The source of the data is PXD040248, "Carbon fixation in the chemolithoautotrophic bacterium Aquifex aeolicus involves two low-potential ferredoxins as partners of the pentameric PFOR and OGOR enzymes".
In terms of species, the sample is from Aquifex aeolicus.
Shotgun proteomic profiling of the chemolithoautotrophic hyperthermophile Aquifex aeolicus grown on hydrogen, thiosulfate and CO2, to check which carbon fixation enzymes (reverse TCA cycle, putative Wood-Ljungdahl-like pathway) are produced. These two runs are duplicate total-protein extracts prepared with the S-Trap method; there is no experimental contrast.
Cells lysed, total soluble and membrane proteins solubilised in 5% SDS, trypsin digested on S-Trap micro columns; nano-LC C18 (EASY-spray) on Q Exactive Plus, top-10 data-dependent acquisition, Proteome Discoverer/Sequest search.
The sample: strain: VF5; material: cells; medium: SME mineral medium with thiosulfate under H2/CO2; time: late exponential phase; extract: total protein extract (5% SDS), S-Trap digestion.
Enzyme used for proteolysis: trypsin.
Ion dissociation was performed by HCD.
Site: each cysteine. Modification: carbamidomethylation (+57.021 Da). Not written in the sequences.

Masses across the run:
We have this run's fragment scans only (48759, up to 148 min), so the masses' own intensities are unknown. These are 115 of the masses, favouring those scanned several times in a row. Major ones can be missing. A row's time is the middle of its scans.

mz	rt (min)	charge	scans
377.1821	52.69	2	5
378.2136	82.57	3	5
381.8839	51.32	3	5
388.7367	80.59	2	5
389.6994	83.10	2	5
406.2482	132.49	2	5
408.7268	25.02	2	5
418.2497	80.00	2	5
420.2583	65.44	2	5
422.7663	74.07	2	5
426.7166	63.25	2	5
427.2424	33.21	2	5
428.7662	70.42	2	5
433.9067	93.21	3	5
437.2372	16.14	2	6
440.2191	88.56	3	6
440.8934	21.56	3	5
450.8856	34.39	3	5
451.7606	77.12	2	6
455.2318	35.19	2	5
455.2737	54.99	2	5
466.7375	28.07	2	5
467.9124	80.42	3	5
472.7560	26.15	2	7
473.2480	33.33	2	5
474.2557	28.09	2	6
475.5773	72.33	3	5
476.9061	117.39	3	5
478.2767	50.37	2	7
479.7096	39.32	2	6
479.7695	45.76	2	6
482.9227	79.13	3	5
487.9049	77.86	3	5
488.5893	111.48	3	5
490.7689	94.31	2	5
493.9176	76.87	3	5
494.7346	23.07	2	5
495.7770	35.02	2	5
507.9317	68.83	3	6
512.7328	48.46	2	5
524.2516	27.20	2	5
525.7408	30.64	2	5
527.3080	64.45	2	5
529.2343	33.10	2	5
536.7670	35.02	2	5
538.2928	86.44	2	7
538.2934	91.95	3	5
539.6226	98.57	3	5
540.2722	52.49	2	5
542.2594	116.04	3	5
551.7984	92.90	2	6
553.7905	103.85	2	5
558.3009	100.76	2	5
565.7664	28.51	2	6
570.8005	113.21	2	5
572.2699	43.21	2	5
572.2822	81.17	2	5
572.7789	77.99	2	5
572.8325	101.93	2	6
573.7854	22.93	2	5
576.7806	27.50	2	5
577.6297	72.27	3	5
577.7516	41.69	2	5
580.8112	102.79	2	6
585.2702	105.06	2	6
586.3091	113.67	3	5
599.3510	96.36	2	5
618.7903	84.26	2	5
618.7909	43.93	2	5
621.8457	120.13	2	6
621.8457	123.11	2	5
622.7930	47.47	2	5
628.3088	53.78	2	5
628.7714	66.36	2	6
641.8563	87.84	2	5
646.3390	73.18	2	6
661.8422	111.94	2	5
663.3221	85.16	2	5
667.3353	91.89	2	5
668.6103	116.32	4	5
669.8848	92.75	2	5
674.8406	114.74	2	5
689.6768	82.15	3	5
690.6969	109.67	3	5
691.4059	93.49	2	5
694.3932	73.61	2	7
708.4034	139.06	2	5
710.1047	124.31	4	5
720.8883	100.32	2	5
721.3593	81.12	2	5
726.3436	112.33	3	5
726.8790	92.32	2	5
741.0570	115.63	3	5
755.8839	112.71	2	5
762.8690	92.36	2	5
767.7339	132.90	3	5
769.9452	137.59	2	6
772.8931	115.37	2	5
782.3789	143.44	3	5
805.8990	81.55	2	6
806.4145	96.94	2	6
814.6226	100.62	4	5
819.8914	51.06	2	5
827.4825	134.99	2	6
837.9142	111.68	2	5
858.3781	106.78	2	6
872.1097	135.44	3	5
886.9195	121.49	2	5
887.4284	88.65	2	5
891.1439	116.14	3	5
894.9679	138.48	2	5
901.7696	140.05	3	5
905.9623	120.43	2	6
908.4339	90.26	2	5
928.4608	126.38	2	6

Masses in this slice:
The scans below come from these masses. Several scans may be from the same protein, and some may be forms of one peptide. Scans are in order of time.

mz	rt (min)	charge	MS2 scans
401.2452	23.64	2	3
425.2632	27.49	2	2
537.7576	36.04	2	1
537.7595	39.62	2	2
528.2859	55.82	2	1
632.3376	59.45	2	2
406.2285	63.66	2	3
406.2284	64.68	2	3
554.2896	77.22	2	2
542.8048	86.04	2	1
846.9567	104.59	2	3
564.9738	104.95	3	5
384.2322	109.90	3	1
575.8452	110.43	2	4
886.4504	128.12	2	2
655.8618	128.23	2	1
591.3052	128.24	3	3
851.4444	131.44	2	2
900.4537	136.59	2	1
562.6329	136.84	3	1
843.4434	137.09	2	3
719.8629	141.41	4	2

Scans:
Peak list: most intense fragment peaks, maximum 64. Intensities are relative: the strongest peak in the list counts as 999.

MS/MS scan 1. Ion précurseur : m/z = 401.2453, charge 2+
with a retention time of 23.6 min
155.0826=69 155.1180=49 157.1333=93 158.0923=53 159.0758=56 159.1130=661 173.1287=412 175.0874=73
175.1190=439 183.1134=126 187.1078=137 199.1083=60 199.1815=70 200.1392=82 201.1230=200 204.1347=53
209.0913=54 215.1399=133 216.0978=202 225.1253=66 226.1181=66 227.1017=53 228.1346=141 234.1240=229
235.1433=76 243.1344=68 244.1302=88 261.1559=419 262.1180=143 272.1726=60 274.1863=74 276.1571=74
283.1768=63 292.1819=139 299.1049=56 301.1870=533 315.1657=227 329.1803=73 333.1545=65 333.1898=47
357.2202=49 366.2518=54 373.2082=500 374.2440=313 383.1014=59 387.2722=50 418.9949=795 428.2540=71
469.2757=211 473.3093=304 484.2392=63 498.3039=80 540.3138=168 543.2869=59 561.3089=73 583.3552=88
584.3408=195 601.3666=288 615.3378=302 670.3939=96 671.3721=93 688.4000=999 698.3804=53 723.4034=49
Rank 1: LSQVLNK - 99%
Fragment annotation: 173.13 is a2, 183.11 is b2-H2O, 201.12 is b2, 244.13 is y2-NH3, 261.16 is y2, 301.19 is y5^2+, 315.17 is int SQV, 329.18 is b3, 374.24 is y3, 428.25 is b4, 473.31 is y4, 584.34 is y5-NH3, 601.37 is y5, 670.39 is y6-H2O, 671.37 is y6-NH3, 688.40 is y6

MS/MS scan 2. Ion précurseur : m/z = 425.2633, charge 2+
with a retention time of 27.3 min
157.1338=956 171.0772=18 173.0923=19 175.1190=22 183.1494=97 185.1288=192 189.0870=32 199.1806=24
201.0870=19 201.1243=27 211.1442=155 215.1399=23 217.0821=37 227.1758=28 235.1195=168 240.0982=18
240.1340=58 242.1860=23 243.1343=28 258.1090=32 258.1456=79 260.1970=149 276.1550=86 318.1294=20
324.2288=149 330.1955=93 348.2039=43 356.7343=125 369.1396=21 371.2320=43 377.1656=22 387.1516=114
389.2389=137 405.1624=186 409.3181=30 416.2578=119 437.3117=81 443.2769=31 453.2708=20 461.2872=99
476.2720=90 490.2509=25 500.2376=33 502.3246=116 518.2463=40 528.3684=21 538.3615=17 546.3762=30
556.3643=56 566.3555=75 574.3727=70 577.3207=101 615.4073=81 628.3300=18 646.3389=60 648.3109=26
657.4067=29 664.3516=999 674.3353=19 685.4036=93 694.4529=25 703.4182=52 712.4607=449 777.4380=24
Rank 1: HPIILEK - 99%
Fragment annotation: 235.12 is b2, 258.15 is y2-H2O, 276.16 is y2, 324.23 is int PII, 330.20 is b3-H2O, 348.20 is b3, 356.73 is y6^2+, 371.23 is y3-H2O, 389.24 is y3, 416.26 is precursor-H2O^2+, 437.31 is int PIIL, 443.28 is b4-H2O, 461.29 is b4, 502.32 is y4, 546.38 is a5, 556.36 is b5-H2O, 566.36 is int PIILE, 574.37 is b5, 615.41 is y5, 685.40 is b6-H2O, 694.45 is y6-H2O, 703.42 is b6, 712.46 is y6
Apparently also in the isolation window: AISTSEIK, charge 2, m/z 424.74; its peaks: 185.13 is b2, 260.20 is y2, 476.27 is y4, 577.32 is y5, 664.35 is y6, 777.44 is y7

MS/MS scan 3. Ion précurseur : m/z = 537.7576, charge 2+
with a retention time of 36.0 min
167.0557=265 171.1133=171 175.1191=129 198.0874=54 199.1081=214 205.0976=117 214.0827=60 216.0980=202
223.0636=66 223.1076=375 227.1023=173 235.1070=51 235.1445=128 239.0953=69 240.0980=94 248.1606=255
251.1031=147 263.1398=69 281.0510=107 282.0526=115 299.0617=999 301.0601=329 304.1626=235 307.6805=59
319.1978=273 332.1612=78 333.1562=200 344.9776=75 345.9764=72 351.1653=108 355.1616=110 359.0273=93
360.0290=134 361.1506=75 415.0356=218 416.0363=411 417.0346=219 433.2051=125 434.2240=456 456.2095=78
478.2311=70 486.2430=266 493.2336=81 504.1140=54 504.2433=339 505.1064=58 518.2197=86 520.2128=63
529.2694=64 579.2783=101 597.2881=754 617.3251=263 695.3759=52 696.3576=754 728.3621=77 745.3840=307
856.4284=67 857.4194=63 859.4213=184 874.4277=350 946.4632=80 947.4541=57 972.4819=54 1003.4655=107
Rank 1: AGSYVYN(deam)ATK - 99%
Fragment annotation: 198.09 is b3-H2O, 216.10 is b3, 248.16 is y2, 319.20 is y3, 361.15 is b4-H2O, 434.22 is y4, 478.23 is b5, 493.23 is y9-H2O^2+, 579.28 is y5-H2O, 597.29 is y5, 696.36 is y6, 859.42 is y7, 1003.47 is y9

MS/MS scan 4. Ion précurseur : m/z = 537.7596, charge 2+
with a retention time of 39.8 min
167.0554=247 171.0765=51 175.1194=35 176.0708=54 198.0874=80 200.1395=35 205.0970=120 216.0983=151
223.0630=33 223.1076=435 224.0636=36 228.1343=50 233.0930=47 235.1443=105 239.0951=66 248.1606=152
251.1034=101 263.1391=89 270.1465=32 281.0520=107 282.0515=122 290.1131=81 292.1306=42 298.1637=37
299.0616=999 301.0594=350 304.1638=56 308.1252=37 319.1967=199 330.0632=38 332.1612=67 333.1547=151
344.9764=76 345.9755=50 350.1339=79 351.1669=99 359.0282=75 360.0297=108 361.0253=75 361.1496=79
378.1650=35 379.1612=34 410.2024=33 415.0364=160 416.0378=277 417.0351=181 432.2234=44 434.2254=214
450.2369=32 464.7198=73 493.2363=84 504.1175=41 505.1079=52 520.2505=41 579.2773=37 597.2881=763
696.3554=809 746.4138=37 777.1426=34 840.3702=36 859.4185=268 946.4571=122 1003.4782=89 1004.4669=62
The same precursor as scan 3, but 4 min later. Shared peaks include that scan's b3, y2, y3, y4, y5, y6, y7 and y9.
Rank 1: AGSYVYN(deam)ATK - 99%
Fragment annotation: 198.09 is b3-H2O, 216.10 is b3, 248.16 is y2, 290.11 is int GSY-H2O, 308.13 is int GSY, 319.20 is y3, 350.13 is int YN(deam)A, 351.17 is a4, 361.15 is b4-H2O, 378.17 is int VYN(deam), 379.16 is b4, 434.23 is y4, 464.72 is y8-H2O^2+, 493.24 is y9-H2O^2+, 579.28 is y5-H2O, 597.29 is y5, 696.36 is y6, 859.42 is y7, 946.46 is y8, 1003.48 is y9

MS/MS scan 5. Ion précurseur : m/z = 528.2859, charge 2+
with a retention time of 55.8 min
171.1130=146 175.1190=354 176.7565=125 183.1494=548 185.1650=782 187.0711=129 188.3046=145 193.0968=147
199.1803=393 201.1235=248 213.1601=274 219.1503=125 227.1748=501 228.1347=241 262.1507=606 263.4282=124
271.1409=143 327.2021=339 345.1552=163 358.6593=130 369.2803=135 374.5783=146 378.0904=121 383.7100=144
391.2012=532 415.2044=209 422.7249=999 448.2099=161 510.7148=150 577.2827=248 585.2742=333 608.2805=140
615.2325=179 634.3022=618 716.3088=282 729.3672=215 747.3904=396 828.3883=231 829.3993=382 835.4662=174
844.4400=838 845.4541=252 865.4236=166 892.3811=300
Rank 1: LLLMHAN(deam)SR - 98%
Fragment annotation: 175.12 is y1, 199.18 is a2, 227.17 is b2, 262.15 is y2, 358.66 is y6^2+, 415.20 is y7^2+, 448.21 is y4, 585.27 is y5, 716.31 is y6, 829.40 is y7

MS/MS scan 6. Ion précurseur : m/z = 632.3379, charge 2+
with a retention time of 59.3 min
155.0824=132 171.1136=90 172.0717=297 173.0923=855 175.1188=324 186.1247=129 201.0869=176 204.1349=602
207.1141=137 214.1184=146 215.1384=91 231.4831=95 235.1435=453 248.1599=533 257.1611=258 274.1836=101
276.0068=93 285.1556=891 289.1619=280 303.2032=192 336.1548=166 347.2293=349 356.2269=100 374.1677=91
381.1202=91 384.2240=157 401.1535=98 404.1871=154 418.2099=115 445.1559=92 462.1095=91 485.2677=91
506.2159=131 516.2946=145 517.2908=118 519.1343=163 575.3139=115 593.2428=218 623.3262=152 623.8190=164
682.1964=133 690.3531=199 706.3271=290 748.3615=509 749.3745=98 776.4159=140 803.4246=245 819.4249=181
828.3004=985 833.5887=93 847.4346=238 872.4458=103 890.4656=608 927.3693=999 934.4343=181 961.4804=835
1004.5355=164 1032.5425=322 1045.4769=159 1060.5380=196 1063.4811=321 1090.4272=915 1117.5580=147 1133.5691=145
Rank 1: REYGIEVNVGK - 98%
Fragment annotation: 186.12 is y2-H2O, 204.13 is y2, 303.20 is y3, 623.33 is precursor-H2O^2+, 623.82 is precursor-NH3^2+, 748.36 is b6, 847.43 is b7, 961.48 is b8, 1032.54 is a9, 1060.54 is b9, 1117.56 is b10

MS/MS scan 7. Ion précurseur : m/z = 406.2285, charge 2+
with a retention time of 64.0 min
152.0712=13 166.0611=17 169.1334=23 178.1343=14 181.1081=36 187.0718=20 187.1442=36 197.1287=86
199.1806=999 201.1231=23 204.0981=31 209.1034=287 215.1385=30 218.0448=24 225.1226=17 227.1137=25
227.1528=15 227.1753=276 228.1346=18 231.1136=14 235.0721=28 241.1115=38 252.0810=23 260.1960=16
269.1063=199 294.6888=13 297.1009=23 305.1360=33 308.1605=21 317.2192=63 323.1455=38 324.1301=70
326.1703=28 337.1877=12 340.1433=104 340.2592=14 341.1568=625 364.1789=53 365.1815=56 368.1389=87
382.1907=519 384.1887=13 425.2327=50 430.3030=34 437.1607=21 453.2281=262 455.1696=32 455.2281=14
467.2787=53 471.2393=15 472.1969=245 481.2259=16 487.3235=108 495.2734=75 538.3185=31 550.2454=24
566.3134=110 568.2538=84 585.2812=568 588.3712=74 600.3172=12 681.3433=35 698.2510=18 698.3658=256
Compared with scan 5, this peptide measures about 244.11 Da lighter. The peaks in common include that scan's b2. Shifted by that mass: that scan's y4 to 204.10 (y2 here), y5 to 341.16 (y3 here), y6 to 472.20 (y4 here), y7 to 585.28 (y5 here).
Rank 1: LLLMHAN - 99%
Fragment annotation: 181.11 is int HA-CO, 187.07 is y2-NH3, 199.18 is a2, 204.10 is y2, 209.10 is int HA, 227.18 is b2, 241.11 is int MH-CO, 269.11 is int MH, 323.15 is y3-H2O, 324.13 is y3-NH3, 340.14 is int MHA, 340.26 is b3, 341.16 is y3, 382.19 is int LMH, 453.23 is int LMHA, 455.17 is y4-NH3, 472.20 is y4, 495.27 is int LLMH, 568.25 is y5-NH3, 585.28 is y5, 681.34 is y6-NH3, 698.37 is y6

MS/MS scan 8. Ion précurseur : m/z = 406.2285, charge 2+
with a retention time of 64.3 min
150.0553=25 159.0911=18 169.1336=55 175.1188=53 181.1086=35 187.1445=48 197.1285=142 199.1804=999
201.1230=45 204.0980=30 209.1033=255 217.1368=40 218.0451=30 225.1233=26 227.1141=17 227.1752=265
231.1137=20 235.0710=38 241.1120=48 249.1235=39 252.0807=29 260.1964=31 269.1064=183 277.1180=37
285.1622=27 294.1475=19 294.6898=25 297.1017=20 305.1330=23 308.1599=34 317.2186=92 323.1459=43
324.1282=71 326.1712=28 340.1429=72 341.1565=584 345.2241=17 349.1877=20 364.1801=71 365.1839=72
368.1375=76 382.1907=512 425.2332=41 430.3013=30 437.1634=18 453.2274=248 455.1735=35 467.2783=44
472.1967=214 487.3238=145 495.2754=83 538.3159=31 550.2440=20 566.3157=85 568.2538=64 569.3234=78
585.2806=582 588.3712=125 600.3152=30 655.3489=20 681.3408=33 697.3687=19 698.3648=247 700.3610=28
The same precursor as scan 7 and at about the same time. Shared peaks include that scan's b2, y2, y3, y4, y5 and y6.
Rank 1: LLLMHAN - 99%
Fragment annotation: 181.11 is int HA-CO, 199.18 is a2, 204.10 is y2, 209.10 is int HA, 227.18 is b2, 241.11 is int MH-CO, 269.11 is int MH, 323.15 is y3-H2O, 324.13 is y3-NH3, 340.14 is int MHA, 341.16 is y3, 382.19 is int LMH, 453.23 is int LMHA, 455.17 is y4-NH3, 472.20 is y4, 495.28 is int LLMH, 568.25 is y5-NH3, 585.28 is y5, 681.34 is y6-NH3, 698.36 is y6

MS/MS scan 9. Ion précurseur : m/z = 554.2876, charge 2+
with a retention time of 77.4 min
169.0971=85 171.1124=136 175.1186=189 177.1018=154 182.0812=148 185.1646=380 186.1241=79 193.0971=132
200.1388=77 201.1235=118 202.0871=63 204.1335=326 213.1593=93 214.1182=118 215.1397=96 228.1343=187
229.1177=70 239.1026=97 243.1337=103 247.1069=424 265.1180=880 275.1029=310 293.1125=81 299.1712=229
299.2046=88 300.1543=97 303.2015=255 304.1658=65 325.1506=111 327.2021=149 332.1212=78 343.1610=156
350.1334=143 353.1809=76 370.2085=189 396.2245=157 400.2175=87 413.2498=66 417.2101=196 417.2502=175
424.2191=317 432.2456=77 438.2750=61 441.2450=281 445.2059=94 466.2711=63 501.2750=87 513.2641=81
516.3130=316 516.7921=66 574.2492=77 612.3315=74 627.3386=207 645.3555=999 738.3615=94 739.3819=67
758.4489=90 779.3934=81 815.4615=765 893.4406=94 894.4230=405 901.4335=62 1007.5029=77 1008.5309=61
Rank 1: EYGIEVNVGK - 99%
Fragment annotation: 171.11 is int GI, 186.12 is y2-H2O, 201.12 is int EV-CO, 204.13 is y2, 214.12 is int VN, 215.14 is int IE-CO, 229.12 is int EV, 243.13 is int IE, 265.12 is a2, 275.10 is b2-H2O, 293.11 is b2, 300.15 is int GIE, 303.20 is y3, 325.15 is int EVN-H2O, 332.12 is b3-H2O, 343.16 is int EVN, 350.13 is b3, 370.21 is int VNVG, 400.22 is y4-NH3, 417.25 is y4, 445.21 is b4-H2O, 516.31 is y5, 574.25 is b5-H2O, 627.34 is y6-H2O, 645.36 is y6, 815.46 is y8

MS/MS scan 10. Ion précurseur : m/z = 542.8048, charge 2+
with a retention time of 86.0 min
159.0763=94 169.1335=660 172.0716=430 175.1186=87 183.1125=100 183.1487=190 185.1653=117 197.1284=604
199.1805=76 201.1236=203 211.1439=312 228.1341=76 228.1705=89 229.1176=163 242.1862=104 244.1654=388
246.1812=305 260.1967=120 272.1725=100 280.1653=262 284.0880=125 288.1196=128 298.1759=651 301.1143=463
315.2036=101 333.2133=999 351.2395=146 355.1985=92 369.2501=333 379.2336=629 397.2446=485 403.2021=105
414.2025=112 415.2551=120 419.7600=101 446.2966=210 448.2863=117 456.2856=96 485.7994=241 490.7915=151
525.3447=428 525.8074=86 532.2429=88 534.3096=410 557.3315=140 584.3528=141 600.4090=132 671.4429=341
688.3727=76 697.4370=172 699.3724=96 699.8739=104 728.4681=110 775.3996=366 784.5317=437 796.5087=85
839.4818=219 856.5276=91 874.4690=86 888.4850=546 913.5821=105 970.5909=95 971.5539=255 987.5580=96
Rank 1: PVISMAIEPK - 99%
Fragment annotation: 169.13 is a2, 197.13 is b2, 244.17 is y2, 355.20 is y3-H2O, 369.25 is a4, 379.23 is b4-H2O, 397.24 is b4, 403.20 is int ISMA, 557.33 is y5, 688.37 is y6, 775.40 is y7, 888.49 is y8, 987.56 is y9

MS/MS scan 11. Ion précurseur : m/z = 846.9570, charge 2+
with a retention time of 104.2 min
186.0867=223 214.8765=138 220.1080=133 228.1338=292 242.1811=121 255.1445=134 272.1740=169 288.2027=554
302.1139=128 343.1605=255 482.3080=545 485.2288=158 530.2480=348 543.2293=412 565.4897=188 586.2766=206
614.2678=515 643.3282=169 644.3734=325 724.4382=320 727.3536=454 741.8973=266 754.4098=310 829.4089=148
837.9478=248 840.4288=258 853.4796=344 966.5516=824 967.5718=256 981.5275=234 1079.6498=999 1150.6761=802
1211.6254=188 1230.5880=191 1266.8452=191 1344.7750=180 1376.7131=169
Rank 1: GQYGHAIIEIEPLPR - 99%
Fragment annotation: 186.09 is b2, 255.14 is y2-NH3, 272.17 is y2, 482.31 is y4, 543.23 is b5, 586.28 is a6, 614.27 is b6, 644.37 is y11^2+, 724.44 is y6, 727.35 is b7, 754.41 is y13^2+, 837.95 is precursor-H2O^2+, 840.43 is b8, 853.48 is y7, 966.55 is y8, 1079.65 is y9, 1150.68 is y10, 1211.63 is b11, 1344.78 is y12

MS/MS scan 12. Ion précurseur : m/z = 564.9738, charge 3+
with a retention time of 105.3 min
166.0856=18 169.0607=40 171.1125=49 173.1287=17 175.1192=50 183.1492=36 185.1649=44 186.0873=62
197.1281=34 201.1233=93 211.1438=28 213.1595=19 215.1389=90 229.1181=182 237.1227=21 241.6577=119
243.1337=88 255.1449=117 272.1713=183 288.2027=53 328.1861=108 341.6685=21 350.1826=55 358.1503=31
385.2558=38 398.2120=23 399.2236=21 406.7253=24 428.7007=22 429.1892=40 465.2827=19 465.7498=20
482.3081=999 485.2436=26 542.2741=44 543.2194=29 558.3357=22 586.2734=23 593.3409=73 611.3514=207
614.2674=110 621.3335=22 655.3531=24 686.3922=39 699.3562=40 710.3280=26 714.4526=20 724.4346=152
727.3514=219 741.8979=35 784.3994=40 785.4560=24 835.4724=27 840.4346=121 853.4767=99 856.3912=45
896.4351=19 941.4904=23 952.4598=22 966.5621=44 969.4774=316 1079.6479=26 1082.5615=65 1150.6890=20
The same neutral mass as scan 11, at another charge. Recurring here: that scan's b8, y2, y4, y6, y7, y8, y9 and y10.
Rank 1: GQYGHAIIEIEPLPR - 99%
Fragment annotation: 169.06 is b2-NH3, 175.12 is y1, 183.15 is int PL-CO, 186.09 is b2, 211.14 is int PL, 215.14 is int IE-CO, 241.66 is y4^2+, 243.13 is int IE, 255.14 is y2-NH3, 272.17 is y2, 358.15 is int YGH, 385.26 is y3, 429.19 is int YGHA, 465.28 is y4-NH3, 482.31 is y4, 485.24 is b9^2+, 586.27 is a6, 593.34 is y5-H2O, 611.35 is y5, 614.27 is b6, 699.36 is a7, 710.33 is b7-NH3, 724.43 is y6, 727.35 is b7, 835.47 is y7-H2O, 840.43 is b8, 853.48 is y7, 952.46 is b9-NH3, 966.56 is y8, 969.48 is b9, 1079.65 is y9, 1082.56 is b10, 1150.69 is y10

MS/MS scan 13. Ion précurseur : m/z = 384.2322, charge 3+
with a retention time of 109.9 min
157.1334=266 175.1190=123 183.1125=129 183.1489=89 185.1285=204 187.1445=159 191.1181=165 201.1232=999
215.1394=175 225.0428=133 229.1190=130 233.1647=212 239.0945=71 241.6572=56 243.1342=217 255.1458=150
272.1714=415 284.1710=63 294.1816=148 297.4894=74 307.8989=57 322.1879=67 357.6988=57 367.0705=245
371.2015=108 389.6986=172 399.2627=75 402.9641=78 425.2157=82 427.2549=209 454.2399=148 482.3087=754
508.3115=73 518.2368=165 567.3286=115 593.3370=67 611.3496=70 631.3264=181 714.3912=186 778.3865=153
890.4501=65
Compared with scan 11, the neutral mass is about 542.22 Da lighter. Shared peaks include scan 11's y2 and y4. Moved by the same mass: that scan's b7 to 185.13 (b2 here).
Rank 1: AIIEIEPLPR - 99%
Fragment annotation: 157.13 is a2, 175.12 is y1, 185.13 is b2, 241.66 is y4^2+, 255.15 is y2-NH3, 272.17 is y2, 399.26 is a4, 427.25 is b4, 482.31 is y4, 593.34 is y5-H2O, 611.35 is y5

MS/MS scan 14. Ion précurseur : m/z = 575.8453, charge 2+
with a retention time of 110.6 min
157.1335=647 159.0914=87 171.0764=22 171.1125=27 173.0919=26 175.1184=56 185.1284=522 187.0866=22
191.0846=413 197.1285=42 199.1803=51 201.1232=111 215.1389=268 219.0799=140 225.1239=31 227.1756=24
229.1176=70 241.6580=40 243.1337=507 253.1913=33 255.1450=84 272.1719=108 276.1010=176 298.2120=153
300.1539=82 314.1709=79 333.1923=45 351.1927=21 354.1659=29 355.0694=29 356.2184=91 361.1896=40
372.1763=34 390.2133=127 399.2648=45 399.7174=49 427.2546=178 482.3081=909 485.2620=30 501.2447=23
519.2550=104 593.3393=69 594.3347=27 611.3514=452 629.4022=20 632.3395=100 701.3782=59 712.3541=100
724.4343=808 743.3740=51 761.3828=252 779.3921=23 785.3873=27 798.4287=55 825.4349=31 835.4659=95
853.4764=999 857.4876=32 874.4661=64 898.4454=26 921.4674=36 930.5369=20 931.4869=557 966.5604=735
The same neutral mass as scan 13, in a different charge state. Shared peaks include scan 13's b2, b4, y1, y2, y4 and y5.
Rank 1: AIIEIEPLPR - 99%
Fragment annotation: 157.13 is a2, 175.12 is y1, 185.13 is b2, 199.18 is int II-CO, 215.14 is int IE-CO, 225.12 is int IE-H2O, 227.18 is int II, 243.13 is int IE, 255.15 is y2-NH3, 272.17 is y2, 298.21 is b3, 354.17 is int EIE-H2O, 356.22 is int IIE, 372.18 is int EIE, 427.25 is b4, 482.31 is y4, 485.26 is int IEIE, 593.34 is y5-H2O, 611.35 is y5, 724.43 is y6, 835.47 is y7-H2O, 853.48 is y7, 966.56 is y8

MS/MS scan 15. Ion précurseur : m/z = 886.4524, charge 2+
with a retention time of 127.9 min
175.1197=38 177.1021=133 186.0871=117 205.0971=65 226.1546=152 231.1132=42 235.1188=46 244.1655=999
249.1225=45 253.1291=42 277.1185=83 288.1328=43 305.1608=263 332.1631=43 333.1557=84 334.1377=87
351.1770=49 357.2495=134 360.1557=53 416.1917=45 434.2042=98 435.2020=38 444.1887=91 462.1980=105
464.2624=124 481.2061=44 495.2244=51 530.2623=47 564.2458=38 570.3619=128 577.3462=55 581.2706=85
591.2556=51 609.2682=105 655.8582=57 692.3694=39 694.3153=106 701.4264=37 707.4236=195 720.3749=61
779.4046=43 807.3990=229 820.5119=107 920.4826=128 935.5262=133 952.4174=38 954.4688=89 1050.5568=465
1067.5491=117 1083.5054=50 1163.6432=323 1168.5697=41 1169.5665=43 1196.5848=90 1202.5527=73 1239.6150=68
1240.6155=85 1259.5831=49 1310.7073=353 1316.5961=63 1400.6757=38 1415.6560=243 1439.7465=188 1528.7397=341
Rank 1: GAGFEFIDDIHGGVIPK - 99%
Fragment annotation: 177.10 is int GF-CO, 186.09 is b3, 205.10 is int GF, 226.15 is y2-H2O, 244.17 is y2, 249.12 is int FE-CO, 277.12 is int FE, 305.16 is a4, 333.16 is b4, 334.14 is int GFE, 351.18 is int HGGV, 357.25 is y3, 434.20 is a5, 444.19 is b5-H2O, 462.20 is b5, 481.21 is int GFEF, 570.36 is y6, 581.27 is a6, 591.26 is b6-H2O, 609.27 is b6, 655.86 is y12^2+, 707.42 is y7, 720.37 is y13^2+, 820.51 is y8, 935.53 is y9, 1050.56 is y10, 1163.64 is y11, 1202.55 is b11, 1259.58 is b12, 1310.71 is y12, 1316.60 is b13, 1415.66 is b14, 1439.75 is y13, 1528.74 is b15

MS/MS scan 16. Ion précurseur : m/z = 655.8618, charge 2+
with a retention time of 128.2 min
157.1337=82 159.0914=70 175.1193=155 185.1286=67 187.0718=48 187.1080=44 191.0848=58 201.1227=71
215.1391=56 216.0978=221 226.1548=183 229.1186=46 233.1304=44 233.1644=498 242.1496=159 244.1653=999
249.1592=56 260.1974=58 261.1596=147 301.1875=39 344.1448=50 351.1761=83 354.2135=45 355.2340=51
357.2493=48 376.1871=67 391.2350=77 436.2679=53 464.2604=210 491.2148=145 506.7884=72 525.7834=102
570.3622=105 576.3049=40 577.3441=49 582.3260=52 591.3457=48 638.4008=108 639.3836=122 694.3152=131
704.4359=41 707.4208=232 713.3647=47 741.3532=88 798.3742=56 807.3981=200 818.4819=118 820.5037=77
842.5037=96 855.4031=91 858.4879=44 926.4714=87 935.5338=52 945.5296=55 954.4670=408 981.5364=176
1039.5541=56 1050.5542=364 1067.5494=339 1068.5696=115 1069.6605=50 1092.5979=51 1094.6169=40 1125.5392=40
Relative to scan 15, the neutral mass is about 461.18 Da lighter. The peaks in common include scan 15's y2, y3, y6, y7, y8, y9 and y10. Shifted by that mass: scan 15's b13 to 855.40 (b8 here), b14 to 954.47 (b9 here), b15 to 1067.55 (b10 here).
Rank 1: FIDDIHGGVIPK - 99%
Fragment annotation: 201.12 is int ID-CO, 226.15 is y2-H2O, 229.12 is int ID, 233.16 is a2, 244.17 is y2, 261.16 is b2, 344.14 is int IDD, 351.18 is int HGGV, 354.21 is y7^2+, 357.25 is y3, 376.19 is b3, 491.21 is b4, 525.78 is y10^2+, 570.36 is y6, 582.33 is y11^2+, 707.42 is y7, 713.36 is a6, 741.35 is b6, 798.37 is b7, 820.50 is y8, 855.40 is b8, 926.47 is a9, 935.53 is y9, 954.47 is b9, 1039.55 is a10, 1050.55 is y10, 1067.55 is b10

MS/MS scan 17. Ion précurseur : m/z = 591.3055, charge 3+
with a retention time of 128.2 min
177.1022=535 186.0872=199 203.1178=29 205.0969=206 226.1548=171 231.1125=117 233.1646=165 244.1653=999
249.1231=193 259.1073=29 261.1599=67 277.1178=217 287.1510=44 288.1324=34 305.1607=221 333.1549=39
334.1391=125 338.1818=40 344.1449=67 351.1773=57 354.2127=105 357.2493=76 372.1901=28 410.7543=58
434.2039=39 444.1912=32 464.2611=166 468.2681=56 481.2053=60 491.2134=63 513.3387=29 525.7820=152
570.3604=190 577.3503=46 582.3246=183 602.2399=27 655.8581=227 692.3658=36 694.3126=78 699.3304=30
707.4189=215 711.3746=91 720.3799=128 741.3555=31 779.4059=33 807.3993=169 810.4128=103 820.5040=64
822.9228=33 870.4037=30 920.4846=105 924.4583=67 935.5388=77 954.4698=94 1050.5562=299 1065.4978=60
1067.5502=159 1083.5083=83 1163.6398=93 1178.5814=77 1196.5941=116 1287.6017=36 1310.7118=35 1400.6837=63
Same neutral mass as scan 15, in a different charge state and at about the same time. Shared peaks include that scan's y7, y8, y9, y10, y11, y12, y12^2+ and y13^2+.
Rank 1: GAGFEFIDDIHGGVIPK - 99%
Fragment annotation: 177.10 is int GF-CO, 186.09 is b3, 205.10 is int GF, 226.15 is y2-H2O, 233.16 is int FI-CO, 244.17 is y2, 249.12 is int FE-CO, 259.11 is int FE-H2O, 261.16 is int FI, 277.12 is int FE, 305.16 is a4, 333.15 is b4, 334.14 is int GFE, 344.14 is int IDD, 351.18 is int HGGV, 354.21 is y7^2+, 357.25 is y3, 410.75 is y8^2+, 444.19 is b5-H2O, 468.27 is y9^2+, 481.21 is int GFEF, 491.21 is int FIDD, 513.34 is y5, 525.78 is y10^2+, 570.36 is y6, 582.32 is y11^2+, 655.86 is y12^2+, 699.33 is b14-H2O^2+, 707.42 is y7, 711.37 is y13-H2O^2+, 720.38 is y13^2+, 820.50 is y8, 935.54 is y9, 1050.56 is y10, 1163.64 is y11, 1310.71 is y12

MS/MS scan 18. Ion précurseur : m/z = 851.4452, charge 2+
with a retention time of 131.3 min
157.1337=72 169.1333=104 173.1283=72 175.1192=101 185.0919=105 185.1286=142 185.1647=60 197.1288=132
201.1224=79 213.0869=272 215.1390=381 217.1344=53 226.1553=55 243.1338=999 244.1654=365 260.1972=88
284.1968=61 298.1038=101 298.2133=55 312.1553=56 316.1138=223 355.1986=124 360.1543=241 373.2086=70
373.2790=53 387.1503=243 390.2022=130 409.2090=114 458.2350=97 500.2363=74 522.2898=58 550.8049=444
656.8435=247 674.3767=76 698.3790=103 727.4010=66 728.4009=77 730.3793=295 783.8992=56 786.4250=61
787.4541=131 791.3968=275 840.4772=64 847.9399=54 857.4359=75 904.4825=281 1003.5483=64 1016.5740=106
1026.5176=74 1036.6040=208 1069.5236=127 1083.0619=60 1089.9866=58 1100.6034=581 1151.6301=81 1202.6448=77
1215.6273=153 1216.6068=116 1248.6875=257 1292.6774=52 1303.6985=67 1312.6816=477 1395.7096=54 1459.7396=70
Rank 1: LEFPDPVISM(ox)AIEPK - 99%
Fragment annotation: 157.13 is int AI-CO, 169.13 is int PV-CO, 173.13 is int IS-CO, 185.09 is int PD-CO, 185.13 is int AI, 197.13 is int PV, 201.12 is int IS, 213.09 is int PD, 215.14 is a2, 226.16 is y2-H2O, 243.13 is b2, 244.17 is y2, 312.16 is int DPV, 355.20 is y3-H2O, 360.15 is int FPD, 373.21 is y3, 390.20 is b3, 409.21 is int PDPV, 522.29 is int PDPVI, 550.80 is y10^2+, 656.84 is y12^2+, 698.38 is y13-CH4SO^2+, 727.40 is y7-CH4SO, 730.38 is y13^2+, 791.40 is y7, 840.48 is y8-CH4SO, 904.48 is y8, 1003.55 is y9, 1036.60 is y10-CH4SO, 1100.60 is y10, 1151.63 is y11-CH4SO, 1215.63 is y11, 1248.69 is y12-CH4SO, 1312.68 is y12, 1459.74 is y13

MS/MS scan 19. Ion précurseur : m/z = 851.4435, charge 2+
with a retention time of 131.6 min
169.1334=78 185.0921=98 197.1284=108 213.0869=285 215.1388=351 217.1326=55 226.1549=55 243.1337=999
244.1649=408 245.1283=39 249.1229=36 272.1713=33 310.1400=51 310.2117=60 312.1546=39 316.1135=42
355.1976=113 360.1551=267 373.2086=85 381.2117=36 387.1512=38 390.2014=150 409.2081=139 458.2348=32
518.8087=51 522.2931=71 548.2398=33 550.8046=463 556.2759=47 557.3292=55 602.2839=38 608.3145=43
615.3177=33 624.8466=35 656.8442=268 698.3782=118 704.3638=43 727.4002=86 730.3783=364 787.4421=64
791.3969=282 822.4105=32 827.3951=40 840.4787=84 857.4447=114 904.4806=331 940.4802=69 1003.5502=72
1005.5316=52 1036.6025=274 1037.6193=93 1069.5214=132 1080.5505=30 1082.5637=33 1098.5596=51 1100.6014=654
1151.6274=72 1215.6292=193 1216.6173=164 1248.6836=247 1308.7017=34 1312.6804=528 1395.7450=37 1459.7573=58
Same precursor as scan 18 and at about the same time. Shared peaks include scan 18's y9, y10, y10^2+, y11, y12, y12^2+, y13 and y13^2+.
Rank 1: LEFPDPVISM(ox)AIEPK - 99%
Fragment annotation: 169.13 is int PV-CO, 185.09 is int PD-CO, 197.13 is int PV, 213.09 is int PD, 215.14 is a2, 217.13 is int FP-CO, 226.15 is y2-H2O, 243.13 is b2, 244.16 is y2, 245.13 is int FP, 310.14 is int PDP, 310.21 is int PVI, 312.15 is int DPV, 355.20 is y3-H2O, 360.16 is int FPD, 373.21 is y3, 390.20 is b3, 409.21 is int PDPV, 518.81 is y10-CH4SO^2+, 522.29 is int PDPVI, 550.80 is y10^2+, 557.33 is y5, 602.28 is b5, 608.31 is y11^2+, 615.32 is int PVISM(ox)A, 624.85 is y12-CH4SO^2+, 656.84 is y12^2+, 698.38 is y13-CH4SO^2+, 704.36 is y6, 727.40 is y7-CH4SO, 730.38 is y13^2+, 791.40 is y7, 840.48 is y8-CH4SO, 904.48 is y8, 1003.55 is y9, 1036.60 is y10-CH4SO, 1100.60 is y10, 1151.63 is y11-CH4SO, 1215.63 is y11, 1248.68 is y12-CH4SO, 1312.68 is y12, 1395.75 is y13-CH4SO, 1459.76 is y13

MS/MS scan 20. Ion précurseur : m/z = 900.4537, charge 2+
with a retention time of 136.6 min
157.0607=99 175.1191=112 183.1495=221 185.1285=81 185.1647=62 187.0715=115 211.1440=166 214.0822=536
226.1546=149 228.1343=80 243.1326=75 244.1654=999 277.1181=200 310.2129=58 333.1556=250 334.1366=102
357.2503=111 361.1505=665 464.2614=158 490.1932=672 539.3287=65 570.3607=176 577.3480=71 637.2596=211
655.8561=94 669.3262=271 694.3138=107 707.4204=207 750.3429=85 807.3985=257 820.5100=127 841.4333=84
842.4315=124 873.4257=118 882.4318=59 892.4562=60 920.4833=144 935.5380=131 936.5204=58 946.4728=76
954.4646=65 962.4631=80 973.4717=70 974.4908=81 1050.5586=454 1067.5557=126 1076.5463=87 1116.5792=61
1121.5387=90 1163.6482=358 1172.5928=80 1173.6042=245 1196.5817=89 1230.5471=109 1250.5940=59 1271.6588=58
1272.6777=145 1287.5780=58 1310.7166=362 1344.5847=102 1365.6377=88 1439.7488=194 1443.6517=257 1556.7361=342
Relative to scan 17, this peptide measures about 28.00 Da heavier. The peaks in common include that scan's y6, y7, y8, y9, y10, y11, y12 and y12^2+. Moved by the same mass: that scan's b3 to 214.08, b4 to 361.15.
Rank 1: (fo)-GAGFEFIDDIHGGVIPK - 90%
Fragment annotation: 157.06 is b2, 183.15 is int IP-CO, 211.14 is int IP, 214.08 is b3, 226.15 is y2-H2O, 244.17 is y2, 277.12 is int FE, 310.21 is int VIP, 333.16 is a4, 357.25 is y3, 361.15 is b4, 490.19 is b5, 570.36 is y6, 637.26 is b6, 655.86 is y12^2+, 707.42 is y7, 750.34 is b7, 820.51 is y8, 935.54 is y9, 1050.56 is y10, 1163.65 is y11, 1230.55 is b11, 1287.58 is b12, 1310.72 is y12, 1344.58 is b13, 1439.75 is y13, 1443.65 is b14, 1556.74 is b15

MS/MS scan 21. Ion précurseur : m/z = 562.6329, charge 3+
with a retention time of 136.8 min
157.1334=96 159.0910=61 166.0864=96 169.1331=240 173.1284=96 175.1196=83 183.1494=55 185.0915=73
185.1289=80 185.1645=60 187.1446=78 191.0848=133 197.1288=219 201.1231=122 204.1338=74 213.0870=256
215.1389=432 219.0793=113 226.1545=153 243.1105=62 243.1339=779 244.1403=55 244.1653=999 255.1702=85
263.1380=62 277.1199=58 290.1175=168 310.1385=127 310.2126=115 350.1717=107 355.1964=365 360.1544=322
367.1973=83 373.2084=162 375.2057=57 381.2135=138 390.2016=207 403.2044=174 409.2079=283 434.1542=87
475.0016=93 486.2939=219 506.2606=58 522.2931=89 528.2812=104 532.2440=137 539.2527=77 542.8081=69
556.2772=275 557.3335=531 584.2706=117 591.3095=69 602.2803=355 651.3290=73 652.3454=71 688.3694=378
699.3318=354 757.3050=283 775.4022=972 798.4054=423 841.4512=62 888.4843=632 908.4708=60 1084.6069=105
Relative to scan 19, this peptide measures about 16.00 Da lighter. Recurring here: that scan's b2, b3, b5, y2, y3 and y5. Shifted by that mass, divided by the ion's charge: scan 19's y6 to 688.37, y7 to 775.40, y8 to 888.48, y10 to 1084.61, y10^2+ to 542.81.
Rank 1: LEFPDPVISMAIEPK - 99%
Fragment annotation: 157.13 is int AI-CO, 169.13 is int PV-CO, 173.13 is int IS-CO, 185.09 is int PD-CO, 185.13 is int AI, 191.08 is int SM-CO, 197.13 is int PV, 201.12 is int IS, 213.09 is int PD, 215.14 is a2, 219.08 is int SM, 226.15 is y2-H2O, 243.13 is b2, 244.17 is y2, 277.12 is int EF, 290.12 is int SMA, 310.14 is int PDP, 310.21 is int PVI, 355.20 is y3-H2O, 360.15 is int FPD, 373.21 is y3, 390.20 is b3, 409.21 is int PDPV, 486.29 is y4, 522.29 is int PDPVI, 528.28 is int PVISM, 542.81 is y10^2+, 557.33 is y5, 584.27 is b5-H2O, 591.31 is y11-H2O^2+, 602.28 is b5, 688.37 is y6, 699.33 is b6, 775.40 is y7, 798.41 is b7, 888.48 is y8, 1084.61 is y10

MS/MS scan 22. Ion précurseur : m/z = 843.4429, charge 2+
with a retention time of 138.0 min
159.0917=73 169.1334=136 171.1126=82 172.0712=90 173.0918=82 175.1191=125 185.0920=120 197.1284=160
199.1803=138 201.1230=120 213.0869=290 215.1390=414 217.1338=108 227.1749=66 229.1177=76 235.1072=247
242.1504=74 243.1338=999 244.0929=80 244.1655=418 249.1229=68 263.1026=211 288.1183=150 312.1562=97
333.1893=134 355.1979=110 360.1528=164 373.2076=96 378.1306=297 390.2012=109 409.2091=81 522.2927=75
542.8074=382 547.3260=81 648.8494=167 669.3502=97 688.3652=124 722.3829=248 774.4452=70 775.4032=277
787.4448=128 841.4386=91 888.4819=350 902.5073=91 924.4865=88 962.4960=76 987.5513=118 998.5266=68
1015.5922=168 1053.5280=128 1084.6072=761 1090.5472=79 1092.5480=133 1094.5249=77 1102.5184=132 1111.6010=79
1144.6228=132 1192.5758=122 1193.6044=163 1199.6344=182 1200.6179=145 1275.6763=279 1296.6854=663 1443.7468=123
Same neutral mass as scan 21, at another charge. Recurring here: scan 21's b3, y2, y3, y6, y7, y8, y10 and y10^2+.
Rank 1: LEFPDPVISMAIEPK - 99%
Fragment annotation: 169.13 is int PV-CO, 185.09 is int PD-CO, 197.13 is int PV, 201.12 is int IS, 213.09 is int PD, 215.14 is a2, 243.13 is b2, 244.17 is y2, 312.16 is int DPV, 355.20 is y3-H2O, 360.15 is int FPD, 373.21 is y3, 390.20 is b3, 409.21 is int PDPV, 522.29 is int PDPVI, 542.81 is y10^2+, 648.85 is y12^2+, 688.37 is y6, 722.38 is y13^2+, 775.40 is y7, 888.48 is y8, 987.55 is y9, 998.53 is b9, 1084.61 is y10, 1199.63 is y11, 1296.69 is y12, 1443.75 is y13

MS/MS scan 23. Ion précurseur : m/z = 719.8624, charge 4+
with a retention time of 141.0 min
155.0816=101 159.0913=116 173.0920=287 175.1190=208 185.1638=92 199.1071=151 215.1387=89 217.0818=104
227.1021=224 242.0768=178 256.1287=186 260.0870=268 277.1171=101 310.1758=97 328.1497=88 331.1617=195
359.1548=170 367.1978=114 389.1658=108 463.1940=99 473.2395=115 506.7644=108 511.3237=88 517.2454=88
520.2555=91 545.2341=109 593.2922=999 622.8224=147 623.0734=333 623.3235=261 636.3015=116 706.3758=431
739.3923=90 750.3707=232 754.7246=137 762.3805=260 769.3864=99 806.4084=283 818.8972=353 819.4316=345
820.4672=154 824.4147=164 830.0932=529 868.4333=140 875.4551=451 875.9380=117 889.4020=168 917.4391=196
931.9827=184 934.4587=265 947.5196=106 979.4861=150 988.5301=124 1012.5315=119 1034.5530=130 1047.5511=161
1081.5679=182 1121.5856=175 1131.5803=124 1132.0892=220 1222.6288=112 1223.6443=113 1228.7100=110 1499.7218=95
Rank 1: ATTDPETGQILIHGMGELHLEIMVDR - 99%
Fragment annotation: 155.08 is b2-H2O, 173.09 is b2, 175.12 is y1, 256.13 is b3-H2O, 328.15 is int PET, 389.17 is b4, 473.24 is int EIMV, 506.76 is y8^2+, 520.26 is y4, 750.37 is y13^2+, 754.72 is y20^3+, 762.38 is y6, 818.90 is y14^2+, 868.43 is y23^3+, 875.46 is y7, 931.98 is y16^2+, 988.53 is y17^2+, 1012.53 is y8, 1131.58 is y20^2+, 1132.09 is y20^2+ iso1, 1222.63 is b12-H2O, 1499.72 is y13
Apparently also in the isolation window: GSDVWFELTSSQLLPEGYK, charge 3, m/z 719.36; its peaks: 260.09 is b3, 310.18 is y2, 359.15 is b4, 367.20 is y3, 545.23 is b5, 593.29 is y5, 706.38 is y6, 947.52 is y8, 1034.55 is y9, 1121.59 is y10

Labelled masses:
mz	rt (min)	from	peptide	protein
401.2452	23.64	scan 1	LSQVLNK	fusA
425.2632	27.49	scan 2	HPIILEK	fusA
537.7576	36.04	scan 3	AGSYVYN(deam)ATK	fusA
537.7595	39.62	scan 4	AGSYVYN(deam)ATK	fusA
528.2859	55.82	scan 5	LLLMHAN(deam)SR	fusA
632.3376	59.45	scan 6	REYGIEVNVGK	fusA
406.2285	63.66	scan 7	LLLMHAN	fusA
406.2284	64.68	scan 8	LLLMHAN	fusA
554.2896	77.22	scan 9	EYGIEVNVGK	fusA
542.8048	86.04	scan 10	PVISMAIEPK	fusA
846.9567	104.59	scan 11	GQYGHAIIEIEPLPR	fusA
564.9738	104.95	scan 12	GQYGHAIIEIEPLPR	fusA
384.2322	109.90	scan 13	AIIEIEPLPR	fusA
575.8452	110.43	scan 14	AIIEIEPLPR	fusA
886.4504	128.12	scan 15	GAGFEFIDDIHGGVIPK	fusA
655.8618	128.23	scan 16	FIDDIHGGVIPK	fusA
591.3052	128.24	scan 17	GAGFEFIDDIHGGVIPK	fusA
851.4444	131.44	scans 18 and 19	LEFPDPVISM(ox)AIEPK	fusA
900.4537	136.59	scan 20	(fo)-GAGFEFIDDIHGGVIPK	fusA
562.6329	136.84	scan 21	LEFPDPVISMAIEPK	fusA
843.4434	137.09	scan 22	LEFPDPVISMAIEPK	fusA
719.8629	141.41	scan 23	ATTDPETGQILIHGMGELHLEIMVDR	fusA

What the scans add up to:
- Scans 1, 2, 3, 4, 5, 6, 7, 8, 9, 10, 11, 12, 13, 14, 15, 16, 17, 18, 19, 20, 21, 22 and 23: 14 peptides of Elongation factor G (fusA, O66428). These scans cover residues 341-350, 359-367, 397-418, 426-432, 442-467, 470-480 and 507-538 of its 699 residues.